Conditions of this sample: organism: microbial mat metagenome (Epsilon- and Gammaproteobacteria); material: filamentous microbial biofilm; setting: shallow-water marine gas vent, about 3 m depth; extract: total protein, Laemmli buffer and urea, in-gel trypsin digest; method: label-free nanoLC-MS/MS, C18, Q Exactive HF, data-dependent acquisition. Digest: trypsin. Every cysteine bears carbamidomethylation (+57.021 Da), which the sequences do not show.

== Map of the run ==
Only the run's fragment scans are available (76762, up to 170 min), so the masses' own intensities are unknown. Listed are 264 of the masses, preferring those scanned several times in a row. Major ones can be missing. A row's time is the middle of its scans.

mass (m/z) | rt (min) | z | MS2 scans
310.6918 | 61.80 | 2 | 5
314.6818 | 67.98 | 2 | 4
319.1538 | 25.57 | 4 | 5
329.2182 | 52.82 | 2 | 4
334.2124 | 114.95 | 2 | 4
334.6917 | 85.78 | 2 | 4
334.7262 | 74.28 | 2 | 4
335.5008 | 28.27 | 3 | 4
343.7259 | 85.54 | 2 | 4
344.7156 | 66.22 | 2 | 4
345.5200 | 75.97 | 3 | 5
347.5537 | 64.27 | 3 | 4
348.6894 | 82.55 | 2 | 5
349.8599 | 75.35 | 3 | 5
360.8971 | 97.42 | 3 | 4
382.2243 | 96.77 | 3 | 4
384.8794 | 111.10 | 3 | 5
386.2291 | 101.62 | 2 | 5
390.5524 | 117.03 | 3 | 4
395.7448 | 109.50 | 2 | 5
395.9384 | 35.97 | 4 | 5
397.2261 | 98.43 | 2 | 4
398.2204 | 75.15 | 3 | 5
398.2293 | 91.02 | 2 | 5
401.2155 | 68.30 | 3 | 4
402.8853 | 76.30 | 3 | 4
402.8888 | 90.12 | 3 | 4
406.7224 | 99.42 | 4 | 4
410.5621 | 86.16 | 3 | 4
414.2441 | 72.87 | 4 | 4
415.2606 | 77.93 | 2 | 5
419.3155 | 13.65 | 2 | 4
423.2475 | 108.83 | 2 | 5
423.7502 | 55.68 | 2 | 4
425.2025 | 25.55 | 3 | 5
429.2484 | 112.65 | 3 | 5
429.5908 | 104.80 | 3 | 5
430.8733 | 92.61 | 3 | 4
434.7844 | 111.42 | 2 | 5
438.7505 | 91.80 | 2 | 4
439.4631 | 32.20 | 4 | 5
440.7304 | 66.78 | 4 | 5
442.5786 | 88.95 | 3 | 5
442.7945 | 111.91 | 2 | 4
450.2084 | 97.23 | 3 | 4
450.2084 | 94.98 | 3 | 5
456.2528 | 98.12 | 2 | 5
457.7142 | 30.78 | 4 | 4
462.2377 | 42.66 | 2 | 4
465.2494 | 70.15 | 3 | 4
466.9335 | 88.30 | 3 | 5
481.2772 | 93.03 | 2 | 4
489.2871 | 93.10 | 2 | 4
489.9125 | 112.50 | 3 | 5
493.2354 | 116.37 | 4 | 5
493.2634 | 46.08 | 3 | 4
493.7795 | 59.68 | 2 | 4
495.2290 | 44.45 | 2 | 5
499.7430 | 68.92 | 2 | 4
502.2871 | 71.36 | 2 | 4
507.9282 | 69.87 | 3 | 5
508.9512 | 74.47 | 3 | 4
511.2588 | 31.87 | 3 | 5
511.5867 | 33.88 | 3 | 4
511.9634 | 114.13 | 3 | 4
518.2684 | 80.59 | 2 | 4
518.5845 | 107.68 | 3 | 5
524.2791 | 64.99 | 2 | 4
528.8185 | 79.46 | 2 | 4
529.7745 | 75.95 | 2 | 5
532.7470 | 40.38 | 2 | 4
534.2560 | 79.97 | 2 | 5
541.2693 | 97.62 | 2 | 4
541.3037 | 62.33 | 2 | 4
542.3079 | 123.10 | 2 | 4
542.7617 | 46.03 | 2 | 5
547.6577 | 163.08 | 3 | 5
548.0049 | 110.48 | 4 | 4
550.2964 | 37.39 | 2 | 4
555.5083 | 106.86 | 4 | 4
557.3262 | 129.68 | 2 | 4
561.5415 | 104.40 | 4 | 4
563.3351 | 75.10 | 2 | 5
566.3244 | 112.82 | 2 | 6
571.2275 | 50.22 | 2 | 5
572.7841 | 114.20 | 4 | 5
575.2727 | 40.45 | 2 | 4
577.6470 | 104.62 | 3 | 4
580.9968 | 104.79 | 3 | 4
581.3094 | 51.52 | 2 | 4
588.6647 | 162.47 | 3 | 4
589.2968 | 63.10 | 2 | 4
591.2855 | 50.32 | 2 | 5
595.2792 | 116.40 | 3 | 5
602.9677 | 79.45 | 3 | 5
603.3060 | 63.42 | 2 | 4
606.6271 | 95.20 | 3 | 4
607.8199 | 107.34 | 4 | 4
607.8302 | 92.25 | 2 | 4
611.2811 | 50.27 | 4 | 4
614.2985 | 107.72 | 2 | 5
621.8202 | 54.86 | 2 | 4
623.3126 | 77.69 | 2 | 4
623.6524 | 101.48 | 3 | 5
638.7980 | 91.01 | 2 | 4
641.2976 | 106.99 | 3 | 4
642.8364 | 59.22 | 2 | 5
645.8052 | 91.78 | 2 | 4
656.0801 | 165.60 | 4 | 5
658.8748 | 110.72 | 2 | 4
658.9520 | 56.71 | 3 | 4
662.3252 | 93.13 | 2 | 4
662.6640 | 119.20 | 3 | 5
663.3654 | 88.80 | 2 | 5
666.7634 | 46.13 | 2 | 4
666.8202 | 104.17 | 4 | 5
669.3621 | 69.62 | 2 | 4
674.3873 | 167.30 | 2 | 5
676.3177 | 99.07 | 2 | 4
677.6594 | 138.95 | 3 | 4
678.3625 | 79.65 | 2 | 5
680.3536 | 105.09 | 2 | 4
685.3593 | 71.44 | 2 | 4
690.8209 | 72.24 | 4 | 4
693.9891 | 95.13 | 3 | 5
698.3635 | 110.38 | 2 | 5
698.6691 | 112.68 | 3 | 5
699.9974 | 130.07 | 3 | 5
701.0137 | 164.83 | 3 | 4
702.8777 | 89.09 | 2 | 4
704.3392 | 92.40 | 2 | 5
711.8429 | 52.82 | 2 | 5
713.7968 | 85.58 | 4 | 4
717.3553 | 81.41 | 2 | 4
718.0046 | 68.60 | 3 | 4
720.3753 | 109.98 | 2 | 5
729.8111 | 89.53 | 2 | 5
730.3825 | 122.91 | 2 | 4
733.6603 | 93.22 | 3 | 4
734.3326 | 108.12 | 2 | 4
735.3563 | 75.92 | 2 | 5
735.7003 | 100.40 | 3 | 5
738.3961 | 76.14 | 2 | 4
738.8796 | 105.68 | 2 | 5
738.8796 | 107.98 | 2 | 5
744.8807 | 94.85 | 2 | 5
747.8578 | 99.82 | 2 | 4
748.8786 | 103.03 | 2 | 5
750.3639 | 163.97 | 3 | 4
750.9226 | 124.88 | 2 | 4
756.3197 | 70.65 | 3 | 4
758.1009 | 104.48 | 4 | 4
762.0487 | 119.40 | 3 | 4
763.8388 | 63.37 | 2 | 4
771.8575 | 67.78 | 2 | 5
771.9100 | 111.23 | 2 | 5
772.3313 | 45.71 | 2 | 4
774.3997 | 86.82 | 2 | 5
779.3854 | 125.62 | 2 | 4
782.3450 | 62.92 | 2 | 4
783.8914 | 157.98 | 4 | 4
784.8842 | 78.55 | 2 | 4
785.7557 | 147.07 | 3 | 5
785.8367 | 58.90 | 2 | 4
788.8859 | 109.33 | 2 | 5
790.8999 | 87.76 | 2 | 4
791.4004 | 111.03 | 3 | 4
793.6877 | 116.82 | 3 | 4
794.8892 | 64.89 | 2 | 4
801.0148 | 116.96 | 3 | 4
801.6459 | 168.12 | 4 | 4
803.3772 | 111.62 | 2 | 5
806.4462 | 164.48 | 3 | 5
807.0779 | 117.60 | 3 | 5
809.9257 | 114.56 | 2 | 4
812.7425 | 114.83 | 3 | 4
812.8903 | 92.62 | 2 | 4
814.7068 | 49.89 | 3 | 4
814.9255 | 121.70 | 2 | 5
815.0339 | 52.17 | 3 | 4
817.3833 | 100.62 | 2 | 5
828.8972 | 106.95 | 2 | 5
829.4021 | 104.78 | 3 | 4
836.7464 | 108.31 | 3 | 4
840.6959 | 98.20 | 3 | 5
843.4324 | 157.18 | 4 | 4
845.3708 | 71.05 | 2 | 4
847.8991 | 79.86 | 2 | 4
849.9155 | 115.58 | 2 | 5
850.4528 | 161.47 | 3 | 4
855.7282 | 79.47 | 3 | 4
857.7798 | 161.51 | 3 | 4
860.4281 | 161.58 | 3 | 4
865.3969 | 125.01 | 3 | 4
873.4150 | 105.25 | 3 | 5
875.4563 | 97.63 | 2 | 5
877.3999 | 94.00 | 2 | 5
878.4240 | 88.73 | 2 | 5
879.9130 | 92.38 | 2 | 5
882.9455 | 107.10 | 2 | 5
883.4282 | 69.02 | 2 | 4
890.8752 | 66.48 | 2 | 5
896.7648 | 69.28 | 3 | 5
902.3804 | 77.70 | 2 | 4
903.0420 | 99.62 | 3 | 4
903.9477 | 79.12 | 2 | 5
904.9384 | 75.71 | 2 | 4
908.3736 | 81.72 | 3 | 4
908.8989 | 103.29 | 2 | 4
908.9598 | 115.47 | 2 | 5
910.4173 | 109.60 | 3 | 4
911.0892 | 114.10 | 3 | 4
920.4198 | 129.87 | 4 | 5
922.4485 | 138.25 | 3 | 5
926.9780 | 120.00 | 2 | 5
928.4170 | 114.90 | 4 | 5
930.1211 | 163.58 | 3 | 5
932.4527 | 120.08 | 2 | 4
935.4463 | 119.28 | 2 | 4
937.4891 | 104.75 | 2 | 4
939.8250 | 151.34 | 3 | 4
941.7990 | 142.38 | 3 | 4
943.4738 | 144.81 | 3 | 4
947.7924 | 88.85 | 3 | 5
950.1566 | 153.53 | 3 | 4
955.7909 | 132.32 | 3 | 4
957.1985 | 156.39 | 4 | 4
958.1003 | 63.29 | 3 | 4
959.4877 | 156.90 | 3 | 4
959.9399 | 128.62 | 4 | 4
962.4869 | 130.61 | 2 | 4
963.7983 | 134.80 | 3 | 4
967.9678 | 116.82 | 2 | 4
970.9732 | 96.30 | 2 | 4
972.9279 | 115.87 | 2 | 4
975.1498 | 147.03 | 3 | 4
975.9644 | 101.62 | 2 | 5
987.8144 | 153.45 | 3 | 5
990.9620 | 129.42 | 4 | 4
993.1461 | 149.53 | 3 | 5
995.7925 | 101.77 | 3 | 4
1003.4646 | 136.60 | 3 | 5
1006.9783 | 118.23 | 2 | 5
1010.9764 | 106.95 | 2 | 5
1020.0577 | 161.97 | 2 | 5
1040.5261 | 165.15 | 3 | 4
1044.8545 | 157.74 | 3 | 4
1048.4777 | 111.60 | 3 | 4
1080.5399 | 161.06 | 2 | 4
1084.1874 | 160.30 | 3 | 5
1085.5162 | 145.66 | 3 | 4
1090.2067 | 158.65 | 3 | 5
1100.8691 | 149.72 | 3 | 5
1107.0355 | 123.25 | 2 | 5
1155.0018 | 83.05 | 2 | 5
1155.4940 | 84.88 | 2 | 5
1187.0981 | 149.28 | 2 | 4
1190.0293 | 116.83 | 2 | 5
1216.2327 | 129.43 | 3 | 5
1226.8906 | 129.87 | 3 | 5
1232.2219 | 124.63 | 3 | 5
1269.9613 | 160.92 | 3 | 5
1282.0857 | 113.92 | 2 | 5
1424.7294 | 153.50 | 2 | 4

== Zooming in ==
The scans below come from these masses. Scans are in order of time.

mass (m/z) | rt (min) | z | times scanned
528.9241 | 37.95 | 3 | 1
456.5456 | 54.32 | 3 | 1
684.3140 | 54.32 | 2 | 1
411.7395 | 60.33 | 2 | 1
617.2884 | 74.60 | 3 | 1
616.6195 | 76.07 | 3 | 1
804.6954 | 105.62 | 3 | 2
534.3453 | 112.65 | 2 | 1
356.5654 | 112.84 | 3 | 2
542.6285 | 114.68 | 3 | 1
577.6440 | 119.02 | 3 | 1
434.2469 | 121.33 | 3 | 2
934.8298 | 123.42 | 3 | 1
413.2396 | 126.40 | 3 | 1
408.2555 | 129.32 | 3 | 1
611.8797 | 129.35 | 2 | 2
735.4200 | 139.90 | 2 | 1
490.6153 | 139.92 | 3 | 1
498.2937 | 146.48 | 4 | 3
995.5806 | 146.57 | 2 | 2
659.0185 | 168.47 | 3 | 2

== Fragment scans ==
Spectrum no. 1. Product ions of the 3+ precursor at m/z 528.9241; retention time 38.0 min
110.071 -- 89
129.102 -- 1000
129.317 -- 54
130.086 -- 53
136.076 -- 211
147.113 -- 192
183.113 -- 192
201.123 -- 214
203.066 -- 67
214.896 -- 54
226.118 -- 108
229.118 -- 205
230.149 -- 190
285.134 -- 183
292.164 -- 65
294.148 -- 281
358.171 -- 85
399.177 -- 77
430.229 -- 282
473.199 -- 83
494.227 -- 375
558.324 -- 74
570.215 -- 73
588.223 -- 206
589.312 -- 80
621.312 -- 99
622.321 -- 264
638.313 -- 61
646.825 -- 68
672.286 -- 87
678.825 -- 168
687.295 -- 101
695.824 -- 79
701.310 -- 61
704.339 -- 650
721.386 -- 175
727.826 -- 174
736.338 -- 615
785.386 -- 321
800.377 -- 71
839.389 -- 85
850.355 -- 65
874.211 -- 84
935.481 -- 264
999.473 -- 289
Best hit: IDDNKDVYKAEM[Oxidation]K (99%)
Ion assignments: 147.113 (y1); 294.148 (y2); 494.227 (y4); 622.321 (y5); 785.386 (y6); 999.473 (y8); 621.312 (y10^2); 678.825 (y11^2); 736.338 (y12^2); 229.118 (b2); 701.310 (b6); 800.377 (b7); 129.102 (y1-H2O); 130.086 (y1-NH3); 230.149 (y2-CH4SO); 430.229 (y4-CH4SO); 558.324 (y5-CH4SO); 721.386 (y6-CH4SO); 935.481 (y8-CH4SO); 589.312 (y10-CH4SO^2); 646.825 (y11-CH4SO^2); 704.339 (y12-CH4SO^2); 727.826 (y12-NH3^2); 285.134 (b5-NH3^2); 201.123 (a2); 292.164 (int(YK)); 358.171 (int(DNK)); 473.199 (int(DDNK)); 136.076 (imm. Y)

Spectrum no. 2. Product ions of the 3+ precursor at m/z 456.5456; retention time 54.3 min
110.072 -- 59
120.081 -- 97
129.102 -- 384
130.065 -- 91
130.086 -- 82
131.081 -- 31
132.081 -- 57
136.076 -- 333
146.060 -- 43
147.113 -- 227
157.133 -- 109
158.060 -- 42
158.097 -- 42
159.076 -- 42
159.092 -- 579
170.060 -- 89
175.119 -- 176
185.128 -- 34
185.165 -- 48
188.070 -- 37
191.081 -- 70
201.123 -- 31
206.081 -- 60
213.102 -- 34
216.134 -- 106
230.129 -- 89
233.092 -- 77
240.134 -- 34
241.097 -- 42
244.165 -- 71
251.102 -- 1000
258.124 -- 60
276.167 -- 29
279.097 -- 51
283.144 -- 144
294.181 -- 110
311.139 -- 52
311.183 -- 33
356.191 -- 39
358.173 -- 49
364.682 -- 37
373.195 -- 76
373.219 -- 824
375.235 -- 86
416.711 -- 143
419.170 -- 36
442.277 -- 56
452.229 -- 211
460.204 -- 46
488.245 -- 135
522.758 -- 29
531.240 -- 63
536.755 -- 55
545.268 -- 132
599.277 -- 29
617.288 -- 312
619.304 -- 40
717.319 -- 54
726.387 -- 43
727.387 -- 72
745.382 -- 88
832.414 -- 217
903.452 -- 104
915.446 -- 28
Best hit: DYWASKEDPTR (99%)
Ion assignments: 175.119 (y1); 276.167 (y2); 373.219 (y3); 488.245 (y4); 617.288 (y5); 745.382 (y6); 373.195 (y6^2); 832.414 (y7); 416.711 (y7^2); 903.452 (y8); 452.229 (y8^2); 545.268 (y9^2); 279.097 (b2); 356.191 (y3-NH3); 599.277 (y5-H2O); 364.682 (y6-NH3^2); 536.755 (y9-NH3^2); 251.102 (a2); 131.081 (int(AS-CO)); 159.076 (int(AS)); 216.134 (int(SK)); 230.129 (int(WA-CO)); 258.124 (int(WA)); 460.204 (int(SKED)); 136.076 (imm. Y); 159.092 (imm. W)

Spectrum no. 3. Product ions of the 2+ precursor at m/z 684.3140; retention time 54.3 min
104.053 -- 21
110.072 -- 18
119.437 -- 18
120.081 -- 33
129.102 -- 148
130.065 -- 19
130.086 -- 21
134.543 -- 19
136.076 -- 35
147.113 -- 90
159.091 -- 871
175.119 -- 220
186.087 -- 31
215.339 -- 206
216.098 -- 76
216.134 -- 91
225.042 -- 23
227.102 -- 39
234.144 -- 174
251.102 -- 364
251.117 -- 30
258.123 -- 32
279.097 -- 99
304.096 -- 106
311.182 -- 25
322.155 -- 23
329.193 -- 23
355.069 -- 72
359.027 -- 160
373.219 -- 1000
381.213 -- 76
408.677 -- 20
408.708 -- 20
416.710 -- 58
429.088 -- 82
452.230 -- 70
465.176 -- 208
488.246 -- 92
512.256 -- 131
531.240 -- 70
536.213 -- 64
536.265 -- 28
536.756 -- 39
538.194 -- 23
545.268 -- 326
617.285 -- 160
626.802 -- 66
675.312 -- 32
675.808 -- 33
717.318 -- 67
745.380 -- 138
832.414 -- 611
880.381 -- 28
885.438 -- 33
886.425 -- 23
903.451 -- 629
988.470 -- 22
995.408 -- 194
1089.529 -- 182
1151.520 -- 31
Same neutral mass as scan 2, in a different charge state and at about the same time. Recurring here: scan 2's y4, y5, y6, y7, y7^2, y8, y8^2 and y9^2.
Best hit: DYWASKEDPTR (99%)
Ion assignments: 175.119 (y1); 373.219 (y3); 488.246 (y4); 617.285 (y5); 745.380 (y6); 832.414 (y7); 416.710 (y7^2); 903.451 (y8); 452.230 (y8^2); 1089.529 (y9); 545.268 (y9^2); 626.802 (y10^2); 279.097 (b2); 465.176 (b3); 536.213 (b4); 880.381 (b7); 995.408 (b8); 885.438 (y8-H2O); 886.425 (y8-NH3); 536.265 (y9-H2O^2); 536.756 (y9-NH3^2); 251.102 (a2); 675.312 (parent-H2O^2); 216.134 (int(SK)); 258.123 (int(WA)); 136.076 (imm. Y); 159.091 (imm. W); 675.808 (parent-H2O^2+i)

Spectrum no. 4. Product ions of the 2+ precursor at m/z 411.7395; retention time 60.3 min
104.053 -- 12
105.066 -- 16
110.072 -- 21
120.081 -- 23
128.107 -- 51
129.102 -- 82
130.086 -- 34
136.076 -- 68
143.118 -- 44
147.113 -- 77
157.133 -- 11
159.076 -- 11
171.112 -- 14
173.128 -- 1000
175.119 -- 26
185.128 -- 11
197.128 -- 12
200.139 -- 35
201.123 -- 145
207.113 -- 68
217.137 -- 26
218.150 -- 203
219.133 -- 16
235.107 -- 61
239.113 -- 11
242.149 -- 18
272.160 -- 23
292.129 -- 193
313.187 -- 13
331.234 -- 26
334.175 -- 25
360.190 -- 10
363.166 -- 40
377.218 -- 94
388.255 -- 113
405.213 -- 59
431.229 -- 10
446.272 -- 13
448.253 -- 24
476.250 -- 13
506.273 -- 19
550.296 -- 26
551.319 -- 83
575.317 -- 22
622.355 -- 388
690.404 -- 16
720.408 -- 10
Best hit: SIAYGIAK (95%)
Ion assignments: 147.113 (y1); 218.150 (y2); 331.234 (y3); 388.255 (y4); 551.319 (y5); 622.355 (y6); 201.123 (b2); 272.160 (b3); 129.102 (y1-H2O); 130.086 (y1-NH3); 200.139 (y2-H2O); 173.128 (a2); 143.118 (int(GI-CO)); 157.133 (int(IA-CO)); 171.112 (int(GI)); 185.128 (int(IA)); 207.113 (int(AY-CO)); 235.107 (int(AY)); 242.149 (int(GIA)); 292.129 (int(AYG)); 334.175 (int(YGI)); 405.213 (int(IAYG)); 136.076 (imm. Y)

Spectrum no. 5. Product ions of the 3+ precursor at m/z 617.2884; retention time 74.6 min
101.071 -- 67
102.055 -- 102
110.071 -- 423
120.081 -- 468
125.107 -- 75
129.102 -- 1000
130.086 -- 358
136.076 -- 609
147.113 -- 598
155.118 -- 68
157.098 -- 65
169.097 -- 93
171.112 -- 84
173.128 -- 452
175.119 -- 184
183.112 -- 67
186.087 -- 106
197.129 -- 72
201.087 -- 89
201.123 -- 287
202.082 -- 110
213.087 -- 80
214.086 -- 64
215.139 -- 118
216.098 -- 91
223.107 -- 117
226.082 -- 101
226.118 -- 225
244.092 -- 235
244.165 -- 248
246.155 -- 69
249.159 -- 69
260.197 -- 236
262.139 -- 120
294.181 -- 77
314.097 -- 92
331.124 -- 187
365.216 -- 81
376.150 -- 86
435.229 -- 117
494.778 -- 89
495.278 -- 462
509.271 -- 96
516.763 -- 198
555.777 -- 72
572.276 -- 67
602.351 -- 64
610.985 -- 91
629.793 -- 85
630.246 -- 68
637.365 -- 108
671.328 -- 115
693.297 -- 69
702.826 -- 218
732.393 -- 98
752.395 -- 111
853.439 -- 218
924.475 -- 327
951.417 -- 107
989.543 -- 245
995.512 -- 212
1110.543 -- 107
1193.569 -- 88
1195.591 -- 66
Best hit: LSNEFM[Oxidation]DAATDKGSAFK via the M+2 peak (98%)
Ion assignments: 147.113 (y1); 294.181 (y2); 365.216 (y3); 183.112 (y3^2); 509.271 (y5); 637.365 (y6); 752.395 (y7); 853.439 (y8); 924.475 (y9); 995.512 (y10); 1110.543 (y11); 555.777 (y11^2); 702.826 (y13^2); 201.123 (b2); 129.102 (y1-H2O); 130.086 (y1-NH3); 173.128 (a2); 216.098 (int(GSA)); 331.124 (int(SNE)); 102.055 (imm. E); 120.081 (imm. F)

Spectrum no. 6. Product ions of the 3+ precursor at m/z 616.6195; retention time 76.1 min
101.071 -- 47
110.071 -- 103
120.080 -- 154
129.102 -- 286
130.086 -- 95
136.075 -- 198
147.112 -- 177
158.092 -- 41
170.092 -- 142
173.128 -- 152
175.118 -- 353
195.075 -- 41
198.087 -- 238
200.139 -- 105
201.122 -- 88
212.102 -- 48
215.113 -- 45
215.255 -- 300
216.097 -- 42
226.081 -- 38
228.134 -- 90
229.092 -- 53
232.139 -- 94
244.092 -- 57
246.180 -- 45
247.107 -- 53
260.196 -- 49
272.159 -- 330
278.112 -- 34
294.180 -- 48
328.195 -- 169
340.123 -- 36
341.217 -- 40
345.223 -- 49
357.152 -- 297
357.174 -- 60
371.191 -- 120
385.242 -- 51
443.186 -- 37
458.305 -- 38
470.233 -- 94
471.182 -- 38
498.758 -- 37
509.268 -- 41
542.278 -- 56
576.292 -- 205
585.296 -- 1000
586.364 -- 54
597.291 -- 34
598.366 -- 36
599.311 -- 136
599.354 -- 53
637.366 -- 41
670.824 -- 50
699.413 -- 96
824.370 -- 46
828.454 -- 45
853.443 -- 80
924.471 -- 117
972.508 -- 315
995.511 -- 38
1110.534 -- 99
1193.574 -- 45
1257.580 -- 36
Best hit: LSNEFM[Oxidation]DAATDKGSAFK (99%)
Ion assignments: 147.112 (y1); 294.180 (y2); 509.268 (y5); 637.366 (y6); 853.443 (y8); 924.471 (y9); 995.511 (y10); 1110.534 (y11); 1257.580 (y12); 824.370 (y15^2); 201.122 (b2); 129.102 (y1-H2O); 130.086 (y1-NH3); 1193.574 (y12-CH4SO); 173.128 (a2); 120.080 (imm. F)

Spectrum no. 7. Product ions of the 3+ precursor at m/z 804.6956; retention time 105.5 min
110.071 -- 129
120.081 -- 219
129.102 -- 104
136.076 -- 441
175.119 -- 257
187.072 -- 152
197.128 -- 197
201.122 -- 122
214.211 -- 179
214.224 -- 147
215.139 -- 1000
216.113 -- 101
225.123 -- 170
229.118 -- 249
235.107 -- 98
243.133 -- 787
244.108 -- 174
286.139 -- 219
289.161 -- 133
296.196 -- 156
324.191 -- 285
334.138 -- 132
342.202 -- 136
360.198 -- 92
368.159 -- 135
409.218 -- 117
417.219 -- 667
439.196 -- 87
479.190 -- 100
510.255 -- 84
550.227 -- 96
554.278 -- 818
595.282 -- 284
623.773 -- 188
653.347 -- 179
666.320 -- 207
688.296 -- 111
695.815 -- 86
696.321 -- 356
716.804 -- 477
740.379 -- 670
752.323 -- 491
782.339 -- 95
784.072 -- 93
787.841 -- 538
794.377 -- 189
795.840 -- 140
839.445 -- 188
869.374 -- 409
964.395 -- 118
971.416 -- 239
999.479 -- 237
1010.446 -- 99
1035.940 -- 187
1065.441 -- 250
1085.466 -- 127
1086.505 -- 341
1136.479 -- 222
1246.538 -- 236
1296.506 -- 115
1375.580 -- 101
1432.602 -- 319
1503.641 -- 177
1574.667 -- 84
Best hit: ELVEGFYAAGECSCVSVHGANR (99%)
Ion assignments: 175.119 (y1); 289.161 (y2); 360.198 (y3); 417.219 (y4); 554.278 (y5); 653.347 (y6); 740.379 (y7); 839.445 (y8); 999.479 (y9); 1086.505 (y10); 1246.538 (y11); 623.773 (y11^2); 1375.580 (y12); 688.296 (y12^2); 1432.602 (y13); 716.804 (y13^2); 1503.641 (y14); 752.323 (y14^2); 1574.667 (y15); 787.841 (y15^2); 869.374 (y16^2); 971.416 (y18^2); 1035.940 (y19^2); 1085.466 (y20^2); 243.133 (b2); 342.202 (b3); 225.123 (b2-H2O); 324.191 (b3-H2O); 510.255 (b5-H2O); 215.139 (a2); 187.072 (int(EG)); 201.122 (int(VE-CO)); 229.118 (int(VE)); 235.107 (int(YA)); 286.139 (int(VEG)); 334.138 (int(EGF)); 368.159 (int(GFY)); 439.196 (int(GFYA)); 110.071 (imm. H); 120.081 (imm. F); 136.076 (imm. Y)

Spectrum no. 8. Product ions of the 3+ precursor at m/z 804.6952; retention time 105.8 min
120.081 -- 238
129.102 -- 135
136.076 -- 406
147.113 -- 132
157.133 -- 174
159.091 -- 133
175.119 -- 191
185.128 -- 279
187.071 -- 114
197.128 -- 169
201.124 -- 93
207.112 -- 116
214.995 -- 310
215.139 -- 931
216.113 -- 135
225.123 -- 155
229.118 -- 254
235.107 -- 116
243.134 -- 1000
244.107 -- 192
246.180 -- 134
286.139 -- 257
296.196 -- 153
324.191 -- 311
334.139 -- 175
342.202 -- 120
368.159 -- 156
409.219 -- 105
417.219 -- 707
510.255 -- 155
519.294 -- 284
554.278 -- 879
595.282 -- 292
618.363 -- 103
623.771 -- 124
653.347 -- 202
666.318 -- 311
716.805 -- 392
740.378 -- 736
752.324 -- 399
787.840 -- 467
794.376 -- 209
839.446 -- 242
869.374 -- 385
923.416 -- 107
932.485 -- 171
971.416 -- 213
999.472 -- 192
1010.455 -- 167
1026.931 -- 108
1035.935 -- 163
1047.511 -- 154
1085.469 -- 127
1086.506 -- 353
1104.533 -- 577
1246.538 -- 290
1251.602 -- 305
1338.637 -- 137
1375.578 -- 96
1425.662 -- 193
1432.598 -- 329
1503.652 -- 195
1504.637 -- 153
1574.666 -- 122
The same precursor as scan 7 and at about the same time. Recurring here: scan 7's y14, y14^2, y15, y15^2, y16^2, y18^2, y19^2 and y20^2.
Best hit: ELVEGFYAAGECSCVSVHGANR (99%)
Ion assignments: 175.119 (y1); 417.219 (y4); 554.278 (y5); 653.347 (y6); 740.378 (y7); 839.446 (y8); 999.472 (y9); 1086.506 (y10); 1246.538 (y11); 623.771 (y11^2); 1375.578 (y12); 1432.598 (y13); 716.805 (y13^2); 1503.652 (y14); 752.324 (y14^2); 1574.666 (y15); 787.840 (y15^2); 869.374 (y16^2); 971.416 (y18^2); 1035.935 (y19^2); 1085.469 (y20^2); 243.134 (b2); 342.202 (b3); 1026.931 (b19^2); 225.123 (b2-H2O); 324.191 (b3-H2O); 510.255 (b5-H2O); 215.139 (a2); 187.071 (int(EG)); 201.124 (int(VE-CO)); 207.112 (int(YA-CO)); 229.118 (int(VE)); 235.107 (int(YA)); 286.139 (int(VEG)); 334.139 (int(EGF)); 368.159 (int(GFY)); 120.081 (imm. F); 136.076 (imm. Y)
Probable co-eluting peptide: IASSFGDENAVCIVK, 2+, precursor 805.40. Ions: 147.113 (y1); 185.128 (b2); 246.180 (y2); 519.294 (y4); 618.363 (y5); 932.485 (y8); 1047.511 (y9); 1104.533 (y10); 1251.602 (y11); 1338.637 (y12); 1425.662 (y13)

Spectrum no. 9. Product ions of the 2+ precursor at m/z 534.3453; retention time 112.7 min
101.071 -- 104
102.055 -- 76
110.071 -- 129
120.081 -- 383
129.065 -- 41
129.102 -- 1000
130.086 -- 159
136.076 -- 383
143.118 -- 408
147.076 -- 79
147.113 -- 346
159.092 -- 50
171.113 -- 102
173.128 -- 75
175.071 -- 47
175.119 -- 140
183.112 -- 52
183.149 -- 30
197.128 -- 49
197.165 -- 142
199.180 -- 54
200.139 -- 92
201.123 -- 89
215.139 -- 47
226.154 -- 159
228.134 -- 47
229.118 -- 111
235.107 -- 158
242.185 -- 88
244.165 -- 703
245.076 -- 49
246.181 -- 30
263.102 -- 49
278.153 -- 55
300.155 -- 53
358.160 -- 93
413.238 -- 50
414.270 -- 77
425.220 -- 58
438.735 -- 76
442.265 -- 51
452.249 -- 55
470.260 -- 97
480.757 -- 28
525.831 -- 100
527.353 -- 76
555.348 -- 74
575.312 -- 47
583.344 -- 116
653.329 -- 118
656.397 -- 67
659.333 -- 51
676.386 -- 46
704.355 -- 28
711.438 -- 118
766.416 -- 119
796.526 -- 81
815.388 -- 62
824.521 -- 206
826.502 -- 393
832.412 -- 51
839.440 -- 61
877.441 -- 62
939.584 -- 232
Best hit: KLGLELGLPK (99%)
Ion assignments: 147.113 (y1); 244.165 (y2); 414.270 (y4); 527.353 (y5); 656.397 (y6); 826.502 (y8); 939.584 (y9); 242.185 (b2); 711.438 (b7); 824.521 (b8); 129.102 (y1-H2O); 130.086 (y1-NH3); 226.154 (y2-H2O); 796.526 (a8); 525.831 (parent-NH3^2); 300.155 (int(GLE)); 413.238 (int(LGLE)); 102.055 (imm. E)

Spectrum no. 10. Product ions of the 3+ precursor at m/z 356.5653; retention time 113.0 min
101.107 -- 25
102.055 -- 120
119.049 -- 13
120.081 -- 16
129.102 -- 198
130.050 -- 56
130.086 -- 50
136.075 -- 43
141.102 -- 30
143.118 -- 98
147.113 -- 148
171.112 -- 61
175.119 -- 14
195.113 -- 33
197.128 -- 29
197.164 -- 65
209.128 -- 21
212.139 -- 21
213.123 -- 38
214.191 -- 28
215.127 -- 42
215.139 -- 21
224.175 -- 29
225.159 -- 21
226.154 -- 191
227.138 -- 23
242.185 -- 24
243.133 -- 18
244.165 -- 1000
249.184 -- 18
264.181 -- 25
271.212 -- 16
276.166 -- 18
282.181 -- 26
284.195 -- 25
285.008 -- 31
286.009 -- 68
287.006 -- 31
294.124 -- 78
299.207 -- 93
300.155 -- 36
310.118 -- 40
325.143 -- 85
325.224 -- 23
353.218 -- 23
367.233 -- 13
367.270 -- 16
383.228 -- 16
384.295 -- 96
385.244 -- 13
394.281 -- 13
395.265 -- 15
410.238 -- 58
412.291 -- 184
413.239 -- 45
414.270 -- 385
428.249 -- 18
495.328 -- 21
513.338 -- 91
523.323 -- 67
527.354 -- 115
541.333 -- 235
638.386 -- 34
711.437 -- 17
The same neutral mass as scan 9, at another charge and at about the same time. Recurring here: scan 9's b2, b7, y1, y2, y4 and y5.
Best hit: KLGLELGLPK (99%)
Ion assignments: 147.113 (y1); 244.165 (y2); 414.270 (y4); 527.354 (y5); 264.181 (y5^2); 385.244 (y7^2); 242.185 (b2); 299.207 (b3); 412.291 (b4); 541.333 (b5); 711.437 (b7); 129.102 (y1-H2O); 130.086 (y1-NH3); 226.154 (y2-H2O); 227.138 (y2-NH3); 638.386 (y6-H2O); 224.175 (b2-H2O); 225.159 (b2-NH3); 282.181 (b3-NH3); 141.102 (b3-H2O^2); 394.281 (b4-H2O); 395.265 (b4-NH3); 523.323 (b5-H2O); 101.107 (a1); 214.191 (a2); 271.212 (a3); 384.295 (a4); 513.338 (a5); 143.118 (int(LG-CO)); 171.112 (int(LG)); 215.139 (int(LE-CO)); 243.133 (int(LE)); 284.195 (int(LGL)); 300.155 (int(GLE)); 413.239 (int(LGLE)); 102.055 (imm. E)

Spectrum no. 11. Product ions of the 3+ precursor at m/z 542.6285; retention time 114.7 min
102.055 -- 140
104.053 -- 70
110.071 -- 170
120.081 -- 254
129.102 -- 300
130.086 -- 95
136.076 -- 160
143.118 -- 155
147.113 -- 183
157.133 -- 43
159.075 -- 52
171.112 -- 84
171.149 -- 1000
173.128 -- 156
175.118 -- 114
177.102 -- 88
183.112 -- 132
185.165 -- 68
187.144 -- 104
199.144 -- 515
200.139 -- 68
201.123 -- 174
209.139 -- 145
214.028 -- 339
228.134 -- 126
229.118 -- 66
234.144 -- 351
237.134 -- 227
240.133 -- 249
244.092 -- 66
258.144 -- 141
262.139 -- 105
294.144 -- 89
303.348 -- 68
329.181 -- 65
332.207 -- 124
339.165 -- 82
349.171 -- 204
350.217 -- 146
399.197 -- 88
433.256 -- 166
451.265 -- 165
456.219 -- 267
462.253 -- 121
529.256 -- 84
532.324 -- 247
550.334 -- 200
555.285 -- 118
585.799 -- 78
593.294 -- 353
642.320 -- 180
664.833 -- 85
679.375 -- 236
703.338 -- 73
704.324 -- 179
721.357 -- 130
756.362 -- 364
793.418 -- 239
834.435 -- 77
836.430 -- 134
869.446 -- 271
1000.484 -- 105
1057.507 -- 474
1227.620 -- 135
Best hit: VVVTGLGMINSVGHDK (99%)
Ion assignments: 147.113 (y1); 262.139 (y2); 399.197 (y3); 456.219 (y4); 555.285 (y5); 642.320 (y6); 756.362 (y7); 869.446 (y8); 1000.484 (y9); 1057.507 (y10); 529.256 (y10^2); 585.799 (y11^2); 1227.620 (y12); 664.833 (y13^2); 199.144 (b2); 129.102 (y1-H2O); 130.086 (y1-NH3); 171.149 (a2); 228.134 (int(GLG)); 240.133 (int(VTG-H2O)); 258.144 (int(VTG)); 329.181 (int(TGLG)); 104.053 (imm. M); 110.071 (imm. H)

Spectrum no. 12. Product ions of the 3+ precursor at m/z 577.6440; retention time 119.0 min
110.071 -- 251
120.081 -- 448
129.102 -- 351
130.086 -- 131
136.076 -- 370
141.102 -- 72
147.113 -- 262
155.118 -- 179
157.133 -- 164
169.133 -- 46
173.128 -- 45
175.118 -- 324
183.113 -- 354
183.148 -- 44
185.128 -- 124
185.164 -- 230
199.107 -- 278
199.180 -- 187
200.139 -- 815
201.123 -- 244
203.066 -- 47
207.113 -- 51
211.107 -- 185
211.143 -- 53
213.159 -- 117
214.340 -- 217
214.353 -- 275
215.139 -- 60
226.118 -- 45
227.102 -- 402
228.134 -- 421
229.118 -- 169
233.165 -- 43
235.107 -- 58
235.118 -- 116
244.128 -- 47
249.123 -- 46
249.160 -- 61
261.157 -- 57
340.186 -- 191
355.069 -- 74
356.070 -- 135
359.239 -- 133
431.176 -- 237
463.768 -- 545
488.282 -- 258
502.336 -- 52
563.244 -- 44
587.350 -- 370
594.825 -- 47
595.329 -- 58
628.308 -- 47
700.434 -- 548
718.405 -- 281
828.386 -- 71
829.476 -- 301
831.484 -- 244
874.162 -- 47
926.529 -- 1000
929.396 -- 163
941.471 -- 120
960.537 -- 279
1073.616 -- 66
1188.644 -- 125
Best hit: NLSDIDIEISENKLK (99%)
Ion assignments: 147.113 (y1); 502.336 (y4); 718.405 (y6); 831.484 (y7); 960.537 (y8); 1073.616 (y9); 1188.644 (y10); 594.825 (y10^2); 228.134 (b2); 129.102 (y1-H2O); 130.086 (y1-NH3); 211.107 (b2-NH3); 200.139 (a2); 431.176 (int(SDID)); 595.329 (y10^2+i)

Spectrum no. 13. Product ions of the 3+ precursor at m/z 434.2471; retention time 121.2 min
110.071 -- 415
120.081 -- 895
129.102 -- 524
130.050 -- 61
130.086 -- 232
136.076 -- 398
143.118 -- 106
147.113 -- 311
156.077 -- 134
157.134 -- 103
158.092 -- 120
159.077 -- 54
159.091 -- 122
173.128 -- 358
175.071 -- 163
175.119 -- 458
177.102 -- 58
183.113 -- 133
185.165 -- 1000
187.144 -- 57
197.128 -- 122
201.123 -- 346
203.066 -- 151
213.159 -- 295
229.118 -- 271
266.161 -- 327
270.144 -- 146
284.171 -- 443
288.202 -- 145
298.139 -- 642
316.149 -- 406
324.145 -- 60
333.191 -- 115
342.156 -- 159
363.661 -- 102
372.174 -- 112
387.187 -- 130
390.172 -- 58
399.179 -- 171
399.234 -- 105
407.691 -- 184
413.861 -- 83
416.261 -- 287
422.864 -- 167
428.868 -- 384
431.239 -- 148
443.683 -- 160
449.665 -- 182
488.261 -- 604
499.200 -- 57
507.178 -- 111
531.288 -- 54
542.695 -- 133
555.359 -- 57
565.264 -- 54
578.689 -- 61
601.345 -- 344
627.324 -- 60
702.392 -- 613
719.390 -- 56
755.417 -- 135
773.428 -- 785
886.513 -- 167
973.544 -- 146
Best hit: VLDSLATLGFHK (99%)
Ion assignments: 147.113 (y1); 284.171 (y2); 431.239 (y3); 488.261 (y4); 601.345 (y5); 702.392 (y6); 773.428 (y7); 886.513 (y8); 973.544 (y9); 213.159 (b2); 129.102 (y1-H2O); 130.086 (y1-NH3); 266.161 (y2-H2O); 755.417 (y7-H2O); 185.165 (a2); 173.128 (int(SL-CO)); 175.071 (int(DS-CO)); 183.113 (int(SL-H2O)); 201.123 (int(SL)); 203.066 (int(DS)); 229.118 (int(LD)); 298.139 (int(LDS-H2O)); 316.149 (int(LDS)); 342.156 (int(GFH)); 387.187 (int(DSLA)); 110.071 (imm. H); 120.081 (imm. F)

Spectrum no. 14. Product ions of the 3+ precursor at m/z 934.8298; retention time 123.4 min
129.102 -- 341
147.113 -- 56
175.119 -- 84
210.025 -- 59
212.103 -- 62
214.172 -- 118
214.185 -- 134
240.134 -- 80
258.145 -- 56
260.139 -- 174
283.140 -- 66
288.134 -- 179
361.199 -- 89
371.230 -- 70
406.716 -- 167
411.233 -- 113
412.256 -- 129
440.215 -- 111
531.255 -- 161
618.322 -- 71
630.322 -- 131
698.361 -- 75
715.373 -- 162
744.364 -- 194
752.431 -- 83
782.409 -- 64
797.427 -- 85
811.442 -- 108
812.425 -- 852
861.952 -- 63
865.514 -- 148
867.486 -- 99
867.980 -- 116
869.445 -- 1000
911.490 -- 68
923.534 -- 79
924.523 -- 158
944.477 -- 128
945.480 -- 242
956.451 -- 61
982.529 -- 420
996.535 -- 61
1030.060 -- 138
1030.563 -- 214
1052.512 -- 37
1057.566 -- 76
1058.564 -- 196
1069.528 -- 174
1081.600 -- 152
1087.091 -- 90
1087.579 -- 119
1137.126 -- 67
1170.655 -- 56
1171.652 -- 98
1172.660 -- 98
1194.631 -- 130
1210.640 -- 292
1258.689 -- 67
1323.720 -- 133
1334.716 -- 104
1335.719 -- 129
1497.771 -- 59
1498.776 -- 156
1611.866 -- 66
Best hit: no peptide assigned

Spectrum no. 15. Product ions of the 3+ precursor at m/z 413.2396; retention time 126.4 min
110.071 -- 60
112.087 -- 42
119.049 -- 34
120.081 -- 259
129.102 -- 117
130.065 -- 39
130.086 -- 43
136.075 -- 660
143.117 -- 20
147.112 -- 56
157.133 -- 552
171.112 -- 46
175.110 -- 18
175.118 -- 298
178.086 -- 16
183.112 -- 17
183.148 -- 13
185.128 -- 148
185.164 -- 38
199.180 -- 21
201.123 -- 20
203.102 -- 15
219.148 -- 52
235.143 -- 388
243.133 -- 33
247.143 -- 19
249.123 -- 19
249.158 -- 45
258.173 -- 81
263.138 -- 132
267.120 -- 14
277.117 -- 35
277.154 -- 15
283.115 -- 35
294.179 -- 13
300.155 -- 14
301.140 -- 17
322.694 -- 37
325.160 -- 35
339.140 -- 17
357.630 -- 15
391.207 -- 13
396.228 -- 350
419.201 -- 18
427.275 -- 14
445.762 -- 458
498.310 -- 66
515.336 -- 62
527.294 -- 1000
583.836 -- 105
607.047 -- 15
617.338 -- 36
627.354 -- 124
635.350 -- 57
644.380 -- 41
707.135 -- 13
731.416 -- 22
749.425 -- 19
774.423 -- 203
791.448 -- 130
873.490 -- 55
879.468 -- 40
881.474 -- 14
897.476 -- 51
Best hit: ALYVFEALRR (99%)
Ion assignments: 175.118 (y1); 515.336 (y4); 258.173 (y4^2); 644.380 (y5); 322.694 (y5^2); 791.448 (y6); 396.228 (y6^2); 445.762 (y7^2); 527.294 (y8^2); 583.836 (y9^2); 185.128 (b2); 427.275 (y3-NH3); 498.310 (y4-NH3); 627.354 (y5-NH3); 774.423 (y6-NH3); 873.490 (y7-NH3); 157.133 (a2); 219.148 (int(VF-CO)); 235.143 (int(YV-CO)); 247.143 (int(VF)); 249.123 (int(FE-CO)); 249.158 (int(LY-CO)); 263.138 (int(YV)); 277.117 (int(FE)); 277.154 (int(LY)); 112.087 (imm. R-NH3); 120.081 (imm. F); 136.075 (imm. Y)

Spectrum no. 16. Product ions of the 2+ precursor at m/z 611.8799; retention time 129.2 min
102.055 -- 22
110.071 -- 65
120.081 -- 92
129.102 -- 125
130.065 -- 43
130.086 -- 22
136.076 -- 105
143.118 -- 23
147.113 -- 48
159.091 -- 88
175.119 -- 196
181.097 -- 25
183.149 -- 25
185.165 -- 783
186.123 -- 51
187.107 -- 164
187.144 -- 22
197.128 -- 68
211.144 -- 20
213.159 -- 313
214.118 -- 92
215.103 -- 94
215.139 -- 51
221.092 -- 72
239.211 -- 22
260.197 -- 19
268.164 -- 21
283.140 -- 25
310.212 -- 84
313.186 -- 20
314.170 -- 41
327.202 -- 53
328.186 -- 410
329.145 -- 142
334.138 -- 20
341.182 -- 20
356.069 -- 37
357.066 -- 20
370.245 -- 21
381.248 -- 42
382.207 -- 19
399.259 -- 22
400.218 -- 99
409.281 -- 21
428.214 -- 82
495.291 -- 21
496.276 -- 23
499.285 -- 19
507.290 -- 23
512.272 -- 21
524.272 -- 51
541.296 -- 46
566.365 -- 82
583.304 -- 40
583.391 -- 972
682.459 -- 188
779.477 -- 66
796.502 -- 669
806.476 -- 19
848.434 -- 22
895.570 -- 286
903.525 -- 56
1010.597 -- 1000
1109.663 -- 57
Best hit: LVDVNVPVIVR (99%)
Ion assignments: 175.119 (y1); 583.391 (y5); 682.459 (y6); 796.502 (y7); 895.570 (y8); 1010.597 (y9); 1109.663 (y10); 213.159 (b2); 328.186 (b3); 541.296 (b5); 370.245 (y3-NH3); 566.365 (y5-NH3); 779.477 (y7-NH3); 524.272 (b5-NH3); 185.165 (a2); 186.123 (int(VN-CO)); 187.107 (int(VD-CO)); 197.128 (int(VP)); 214.118 (int(VN)); 215.103 (int(VD)); 310.212 (int(PVI)); 313.186 (int(VNV)); 314.170 (int(VDV)); 329.145 (int(DVN)); 409.281 (int(VPVI)); 428.214 (int(VDVN))

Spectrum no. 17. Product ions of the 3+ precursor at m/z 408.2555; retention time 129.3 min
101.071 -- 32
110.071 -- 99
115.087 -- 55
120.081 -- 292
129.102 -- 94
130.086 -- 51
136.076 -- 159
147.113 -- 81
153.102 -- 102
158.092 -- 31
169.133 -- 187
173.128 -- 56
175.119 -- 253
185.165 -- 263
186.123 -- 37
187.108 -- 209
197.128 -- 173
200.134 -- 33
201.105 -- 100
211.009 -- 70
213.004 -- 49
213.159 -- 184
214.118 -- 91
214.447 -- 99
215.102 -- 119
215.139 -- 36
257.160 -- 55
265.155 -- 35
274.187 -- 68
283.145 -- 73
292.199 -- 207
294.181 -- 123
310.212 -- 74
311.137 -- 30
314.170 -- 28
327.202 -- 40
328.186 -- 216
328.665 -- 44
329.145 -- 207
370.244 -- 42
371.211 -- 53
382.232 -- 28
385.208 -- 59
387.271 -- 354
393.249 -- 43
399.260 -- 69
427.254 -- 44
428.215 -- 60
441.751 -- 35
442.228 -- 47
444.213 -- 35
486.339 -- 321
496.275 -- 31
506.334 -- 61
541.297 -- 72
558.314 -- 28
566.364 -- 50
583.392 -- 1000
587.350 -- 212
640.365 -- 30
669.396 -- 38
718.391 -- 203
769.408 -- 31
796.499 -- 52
Same neutral mass as scan 16, in a different charge state and at about the same time. Recurring here: scan 16's b2, b3, b5, y1, y5 and y7.
Best hit: LVDVNVPVIVR (99%)
Ion assignments: 175.119 (y1); 274.187 (y2); 387.271 (y3); 486.339 (y4); 583.392 (y5); 292.199 (y5^2); 796.499 (y7); 213.159 (b2); 328.186 (b3); 427.254 (b4); 541.297 (b5); 640.365 (b6); 158.092 (y1-NH3); 257.160 (y2-NH3); 370.244 (y3-NH3); 566.364 (y5-NH3); 185.165 (a2); 399.260 (a4); 169.133 (int(VP-CO)); 186.123 (int(VN-CO)); 187.108 (int(VD-CO)); 197.128 (int(VP)); 214.118 (int(VN)); 215.102 (int(VD)); 310.212 (int(PVI)); 314.170 (int(VDV)); 329.145 (int(DVN)); 428.215 (int(VDVN))

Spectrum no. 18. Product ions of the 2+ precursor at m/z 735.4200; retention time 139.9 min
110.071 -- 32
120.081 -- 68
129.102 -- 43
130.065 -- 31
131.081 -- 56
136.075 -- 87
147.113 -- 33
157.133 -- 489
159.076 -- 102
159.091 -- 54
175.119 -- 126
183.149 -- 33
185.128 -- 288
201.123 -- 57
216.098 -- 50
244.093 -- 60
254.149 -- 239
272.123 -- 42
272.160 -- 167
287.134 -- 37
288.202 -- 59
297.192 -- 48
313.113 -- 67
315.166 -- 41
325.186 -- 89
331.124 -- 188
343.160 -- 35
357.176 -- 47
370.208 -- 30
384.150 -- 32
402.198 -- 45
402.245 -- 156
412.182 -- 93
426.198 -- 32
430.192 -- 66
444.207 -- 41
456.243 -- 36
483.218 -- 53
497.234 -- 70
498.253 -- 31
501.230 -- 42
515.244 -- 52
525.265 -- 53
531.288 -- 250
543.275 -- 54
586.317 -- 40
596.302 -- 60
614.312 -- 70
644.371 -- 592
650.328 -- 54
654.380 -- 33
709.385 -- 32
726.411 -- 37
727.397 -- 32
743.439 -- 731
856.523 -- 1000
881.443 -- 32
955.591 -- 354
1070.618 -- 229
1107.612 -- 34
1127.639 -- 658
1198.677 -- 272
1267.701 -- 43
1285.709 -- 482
Best hit: ALSAGDVLVLENLR (99%)
Ion assignments: 175.119 (y1); 288.202 (y2); 402.245 (y3); 531.288 (y4); 644.371 (y5); 743.439 (y6); 856.523 (y7); 955.591 (y8); 1070.618 (y9); 1127.639 (y10); 1198.677 (y11); 1285.709 (y12); 185.128 (b2); 272.160 (b3); 515.244 (b6); 614.312 (b7); 727.397 (b8); 1267.701 (y12-H2O); 254.149 (b3-H2O); 325.186 (b4-H2O); 497.234 (b6-H2O); 596.302 (b7-H2O); 709.385 (b8-H2O); 157.133 (a2); 586.317 (a7); 726.411 (parent-H2O^2); 131.081 (int(SA-CO)); 159.076 (int(SA)); 201.123 (int(LS)); 216.098 (int(SAG)); 244.093 (int(EN)); 272.123 (int(GDV)); 331.124 (int(SAGD)); 343.160 (int(AGDV)); 357.176 (int(LEN)); 456.243 (int(VLEN))

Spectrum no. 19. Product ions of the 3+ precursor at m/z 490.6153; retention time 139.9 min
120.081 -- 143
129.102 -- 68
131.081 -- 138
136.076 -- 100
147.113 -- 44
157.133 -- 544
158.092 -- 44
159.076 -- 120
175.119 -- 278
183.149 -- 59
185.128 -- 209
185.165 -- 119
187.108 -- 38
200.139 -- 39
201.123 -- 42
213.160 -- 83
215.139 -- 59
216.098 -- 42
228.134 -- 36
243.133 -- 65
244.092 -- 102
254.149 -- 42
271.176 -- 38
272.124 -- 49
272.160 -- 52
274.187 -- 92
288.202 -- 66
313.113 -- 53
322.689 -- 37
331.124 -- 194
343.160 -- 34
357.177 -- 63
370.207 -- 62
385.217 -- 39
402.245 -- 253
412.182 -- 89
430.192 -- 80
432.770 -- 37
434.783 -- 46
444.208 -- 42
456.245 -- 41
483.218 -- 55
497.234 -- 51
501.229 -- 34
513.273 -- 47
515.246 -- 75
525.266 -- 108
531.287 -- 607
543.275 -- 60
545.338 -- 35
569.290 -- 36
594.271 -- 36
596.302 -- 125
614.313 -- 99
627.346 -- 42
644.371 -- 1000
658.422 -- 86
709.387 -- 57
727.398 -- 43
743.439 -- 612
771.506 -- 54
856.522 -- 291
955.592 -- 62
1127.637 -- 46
Same neutral mass as scan 18, at another charge and at about the same time. Shared peaks include scan 18's y2, y3, y4, y5, y6, y7, y8 and y10.
Best hit: ALSAGDVLVLENLR (99%)
Ion assignments: 175.119 (y1); 288.202 (y2); 402.245 (y3); 531.287 (y4); 644.371 (y5); 322.689 (y5^2); 743.439 (y6); 856.522 (y7); 955.592 (y8); 1127.637 (y10); 185.128 (b2); 272.160 (b3); 515.246 (b6); 614.313 (b7); 727.398 (b8); 158.092 (y1-NH3); 271.176 (y2-NH3); 385.217 (y3-NH3); 513.273 (y4-H2O); 627.346 (y5-NH3); 254.149 (b3-H2O); 497.234 (b6-H2O); 596.302 (b7-H2O); 709.387 (b8-H2O); 157.133 (a2); 131.081 (int(SA-CO)); 159.076 (int(SA)); 185.165 (int(VL-CO)); 200.139 (int(NL-CO)); 201.123 (int(LS)); 213.160 (int(VL)); 215.139 (int(LE-CO)); 216.098 (int(SAG)); 228.134 (int(NL)); 243.133 (int(LE)); 244.092 (int(EN)); 272.124 (int(GDV)); 331.124 (int(SAGD)); 343.160 (int(AGDV)); 357.177 (int(LEN)); 456.245 (int(VLEN))

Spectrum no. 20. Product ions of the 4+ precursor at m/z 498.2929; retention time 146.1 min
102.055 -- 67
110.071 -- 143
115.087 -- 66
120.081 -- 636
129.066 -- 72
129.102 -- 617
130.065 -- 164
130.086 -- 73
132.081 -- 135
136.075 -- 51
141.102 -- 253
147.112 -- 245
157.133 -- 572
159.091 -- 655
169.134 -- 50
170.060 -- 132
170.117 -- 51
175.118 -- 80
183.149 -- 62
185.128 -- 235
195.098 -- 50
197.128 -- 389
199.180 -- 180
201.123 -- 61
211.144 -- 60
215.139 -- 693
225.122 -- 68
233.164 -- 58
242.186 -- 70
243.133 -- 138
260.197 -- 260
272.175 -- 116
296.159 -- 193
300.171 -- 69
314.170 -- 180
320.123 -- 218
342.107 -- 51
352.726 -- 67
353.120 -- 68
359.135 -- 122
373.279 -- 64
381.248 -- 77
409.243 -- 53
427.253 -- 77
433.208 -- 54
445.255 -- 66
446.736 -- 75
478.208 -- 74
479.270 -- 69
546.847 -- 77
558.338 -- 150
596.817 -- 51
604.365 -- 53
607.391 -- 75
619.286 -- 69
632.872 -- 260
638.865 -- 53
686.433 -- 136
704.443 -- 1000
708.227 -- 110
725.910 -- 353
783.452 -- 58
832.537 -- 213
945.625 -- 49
Best hit: EIAIIWGDFIKPPHLIK (99%)
Ion assignments: 147.112 (y1); 260.197 (y2); 373.279 (y3); 607.391 (y5); 704.443 (y6); 352.726 (y6^2); 832.537 (y7); 945.625 (y8); 546.847 (y9^2); 604.365 (y10^2); 632.872 (y11^2); 725.910 (y12^2); 243.133 (b2); 314.170 (b3); 427.253 (b4); 129.102 (y1-H2O); 130.086 (y1-NH3); 242.186 (y2-H2O); 225.122 (b2-H2O); 296.159 (b3-H2O); 409.243 (b4-H2O); 102.055 (a1); 215.139 (a2); 157.133 (int(IA-CO)); 185.128 (int(IA)); 272.175 (int(IW-CO)); 300.171 (int(IW)); 320.123 (int(GDF)); 359.135 (int(WGD)); 433.208 (int(GDFI)); 445.255 (int(PPHL)); 558.338 (int(PPHLI)); 110.071 (imm. H); 120.081 (imm. F); 159.091 (imm. W)

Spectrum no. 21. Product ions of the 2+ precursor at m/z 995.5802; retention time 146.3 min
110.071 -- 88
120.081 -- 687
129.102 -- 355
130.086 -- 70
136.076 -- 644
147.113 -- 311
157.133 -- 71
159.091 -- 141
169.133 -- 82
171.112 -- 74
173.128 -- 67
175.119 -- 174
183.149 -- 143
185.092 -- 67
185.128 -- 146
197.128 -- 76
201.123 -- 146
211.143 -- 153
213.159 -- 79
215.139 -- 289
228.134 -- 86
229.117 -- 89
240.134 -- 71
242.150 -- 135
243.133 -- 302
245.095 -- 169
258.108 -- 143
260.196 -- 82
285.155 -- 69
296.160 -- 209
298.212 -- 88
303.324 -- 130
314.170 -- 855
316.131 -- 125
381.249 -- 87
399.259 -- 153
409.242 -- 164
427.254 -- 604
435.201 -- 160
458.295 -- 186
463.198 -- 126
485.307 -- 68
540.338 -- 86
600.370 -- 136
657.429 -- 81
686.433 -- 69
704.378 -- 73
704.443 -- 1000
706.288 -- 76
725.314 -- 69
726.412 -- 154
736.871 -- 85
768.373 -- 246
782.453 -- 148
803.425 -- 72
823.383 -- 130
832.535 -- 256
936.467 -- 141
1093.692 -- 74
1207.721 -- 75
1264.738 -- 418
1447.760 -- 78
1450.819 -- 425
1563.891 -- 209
Same neutral mass as scan 20, at another charge and at about the same time. Recurring here: that scan's b2, b3, b4, y1, y2, y6 and y7.
Best hit: EIAIIWGDFIKPPHLIK (99%)
Ion assignments: 147.113 (y1); 260.196 (y2); 704.443 (y6); 832.535 (y7); 1207.721 (y10); 1264.738 (y11); 1450.819 (y12); 1563.891 (y13); 782.453 (y13^2); 243.133 (b2); 314.170 (b3); 427.254 (b4); 540.338 (b5); 726.412 (b6); 129.102 (y1-H2O); 130.086 (y1-NH3); 296.160 (b3-H2O); 409.242 (b4-H2O); 215.139 (a2); 399.259 (a4); 157.133 (int(IA-CO)); 185.128 (int(IA)); 298.212 (int(IAI)); 110.071 (imm. H); 120.081 (imm. F); 159.091 (imm. W)

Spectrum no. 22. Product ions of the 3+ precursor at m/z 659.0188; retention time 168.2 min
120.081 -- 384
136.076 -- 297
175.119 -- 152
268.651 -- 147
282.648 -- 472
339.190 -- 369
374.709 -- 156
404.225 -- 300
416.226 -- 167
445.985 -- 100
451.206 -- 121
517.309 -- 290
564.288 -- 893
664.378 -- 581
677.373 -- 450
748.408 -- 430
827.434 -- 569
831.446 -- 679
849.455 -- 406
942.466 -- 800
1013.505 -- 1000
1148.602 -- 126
Best hit: GKDTIGLGLEEIALLM[Oxidation]ER via the M+1 peak (70%)
Ion assignments: 175.119 (y1); 451.206 (y3); 564.288 (y4); 282.648 (y4^2); 677.373 (y5); 339.190 (y5^2); 748.408 (y6); 374.709 (y6^2)

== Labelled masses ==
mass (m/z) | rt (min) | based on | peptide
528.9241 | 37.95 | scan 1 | IDDNKDVYKAEM[Oxidation]K
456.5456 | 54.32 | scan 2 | DYWASKEDPTR
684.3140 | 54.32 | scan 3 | DYWASKEDPTR
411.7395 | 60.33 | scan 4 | SIAYGIAK
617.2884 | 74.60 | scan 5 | LSNEFM[Oxidation]DAATDKGSAFK via the M+2 peak
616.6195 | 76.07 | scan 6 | LSNEFM[Oxidation]DAATDKGSAFK
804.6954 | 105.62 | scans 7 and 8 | ELVEGFYAAGECSCVSVHGANR
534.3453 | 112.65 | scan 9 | KLGLELGLPK
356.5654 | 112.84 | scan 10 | KLGLELGLPK
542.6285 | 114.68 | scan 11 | VVVTGLGMINSVGHDK
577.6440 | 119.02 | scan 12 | NLSDIDIEISENKLK
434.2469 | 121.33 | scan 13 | VLDSLATLGFHK
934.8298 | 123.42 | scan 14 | unknown
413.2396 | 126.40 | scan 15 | ALYVFEALRR
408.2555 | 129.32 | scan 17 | LVDVNVPVIVR
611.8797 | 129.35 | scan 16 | LVDVNVPVIVR
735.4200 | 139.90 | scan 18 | ALSAGDVLVLENLR
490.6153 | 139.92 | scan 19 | ALSAGDVLVLENLR
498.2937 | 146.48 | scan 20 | EIAIIWGDFIKPPHLIK
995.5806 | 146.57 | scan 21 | EIAIIWGDFIKPPHLIK
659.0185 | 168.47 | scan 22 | GKDTIGLGLEEIALLM[Oxidation]ER via the M+1 peak (uncertain)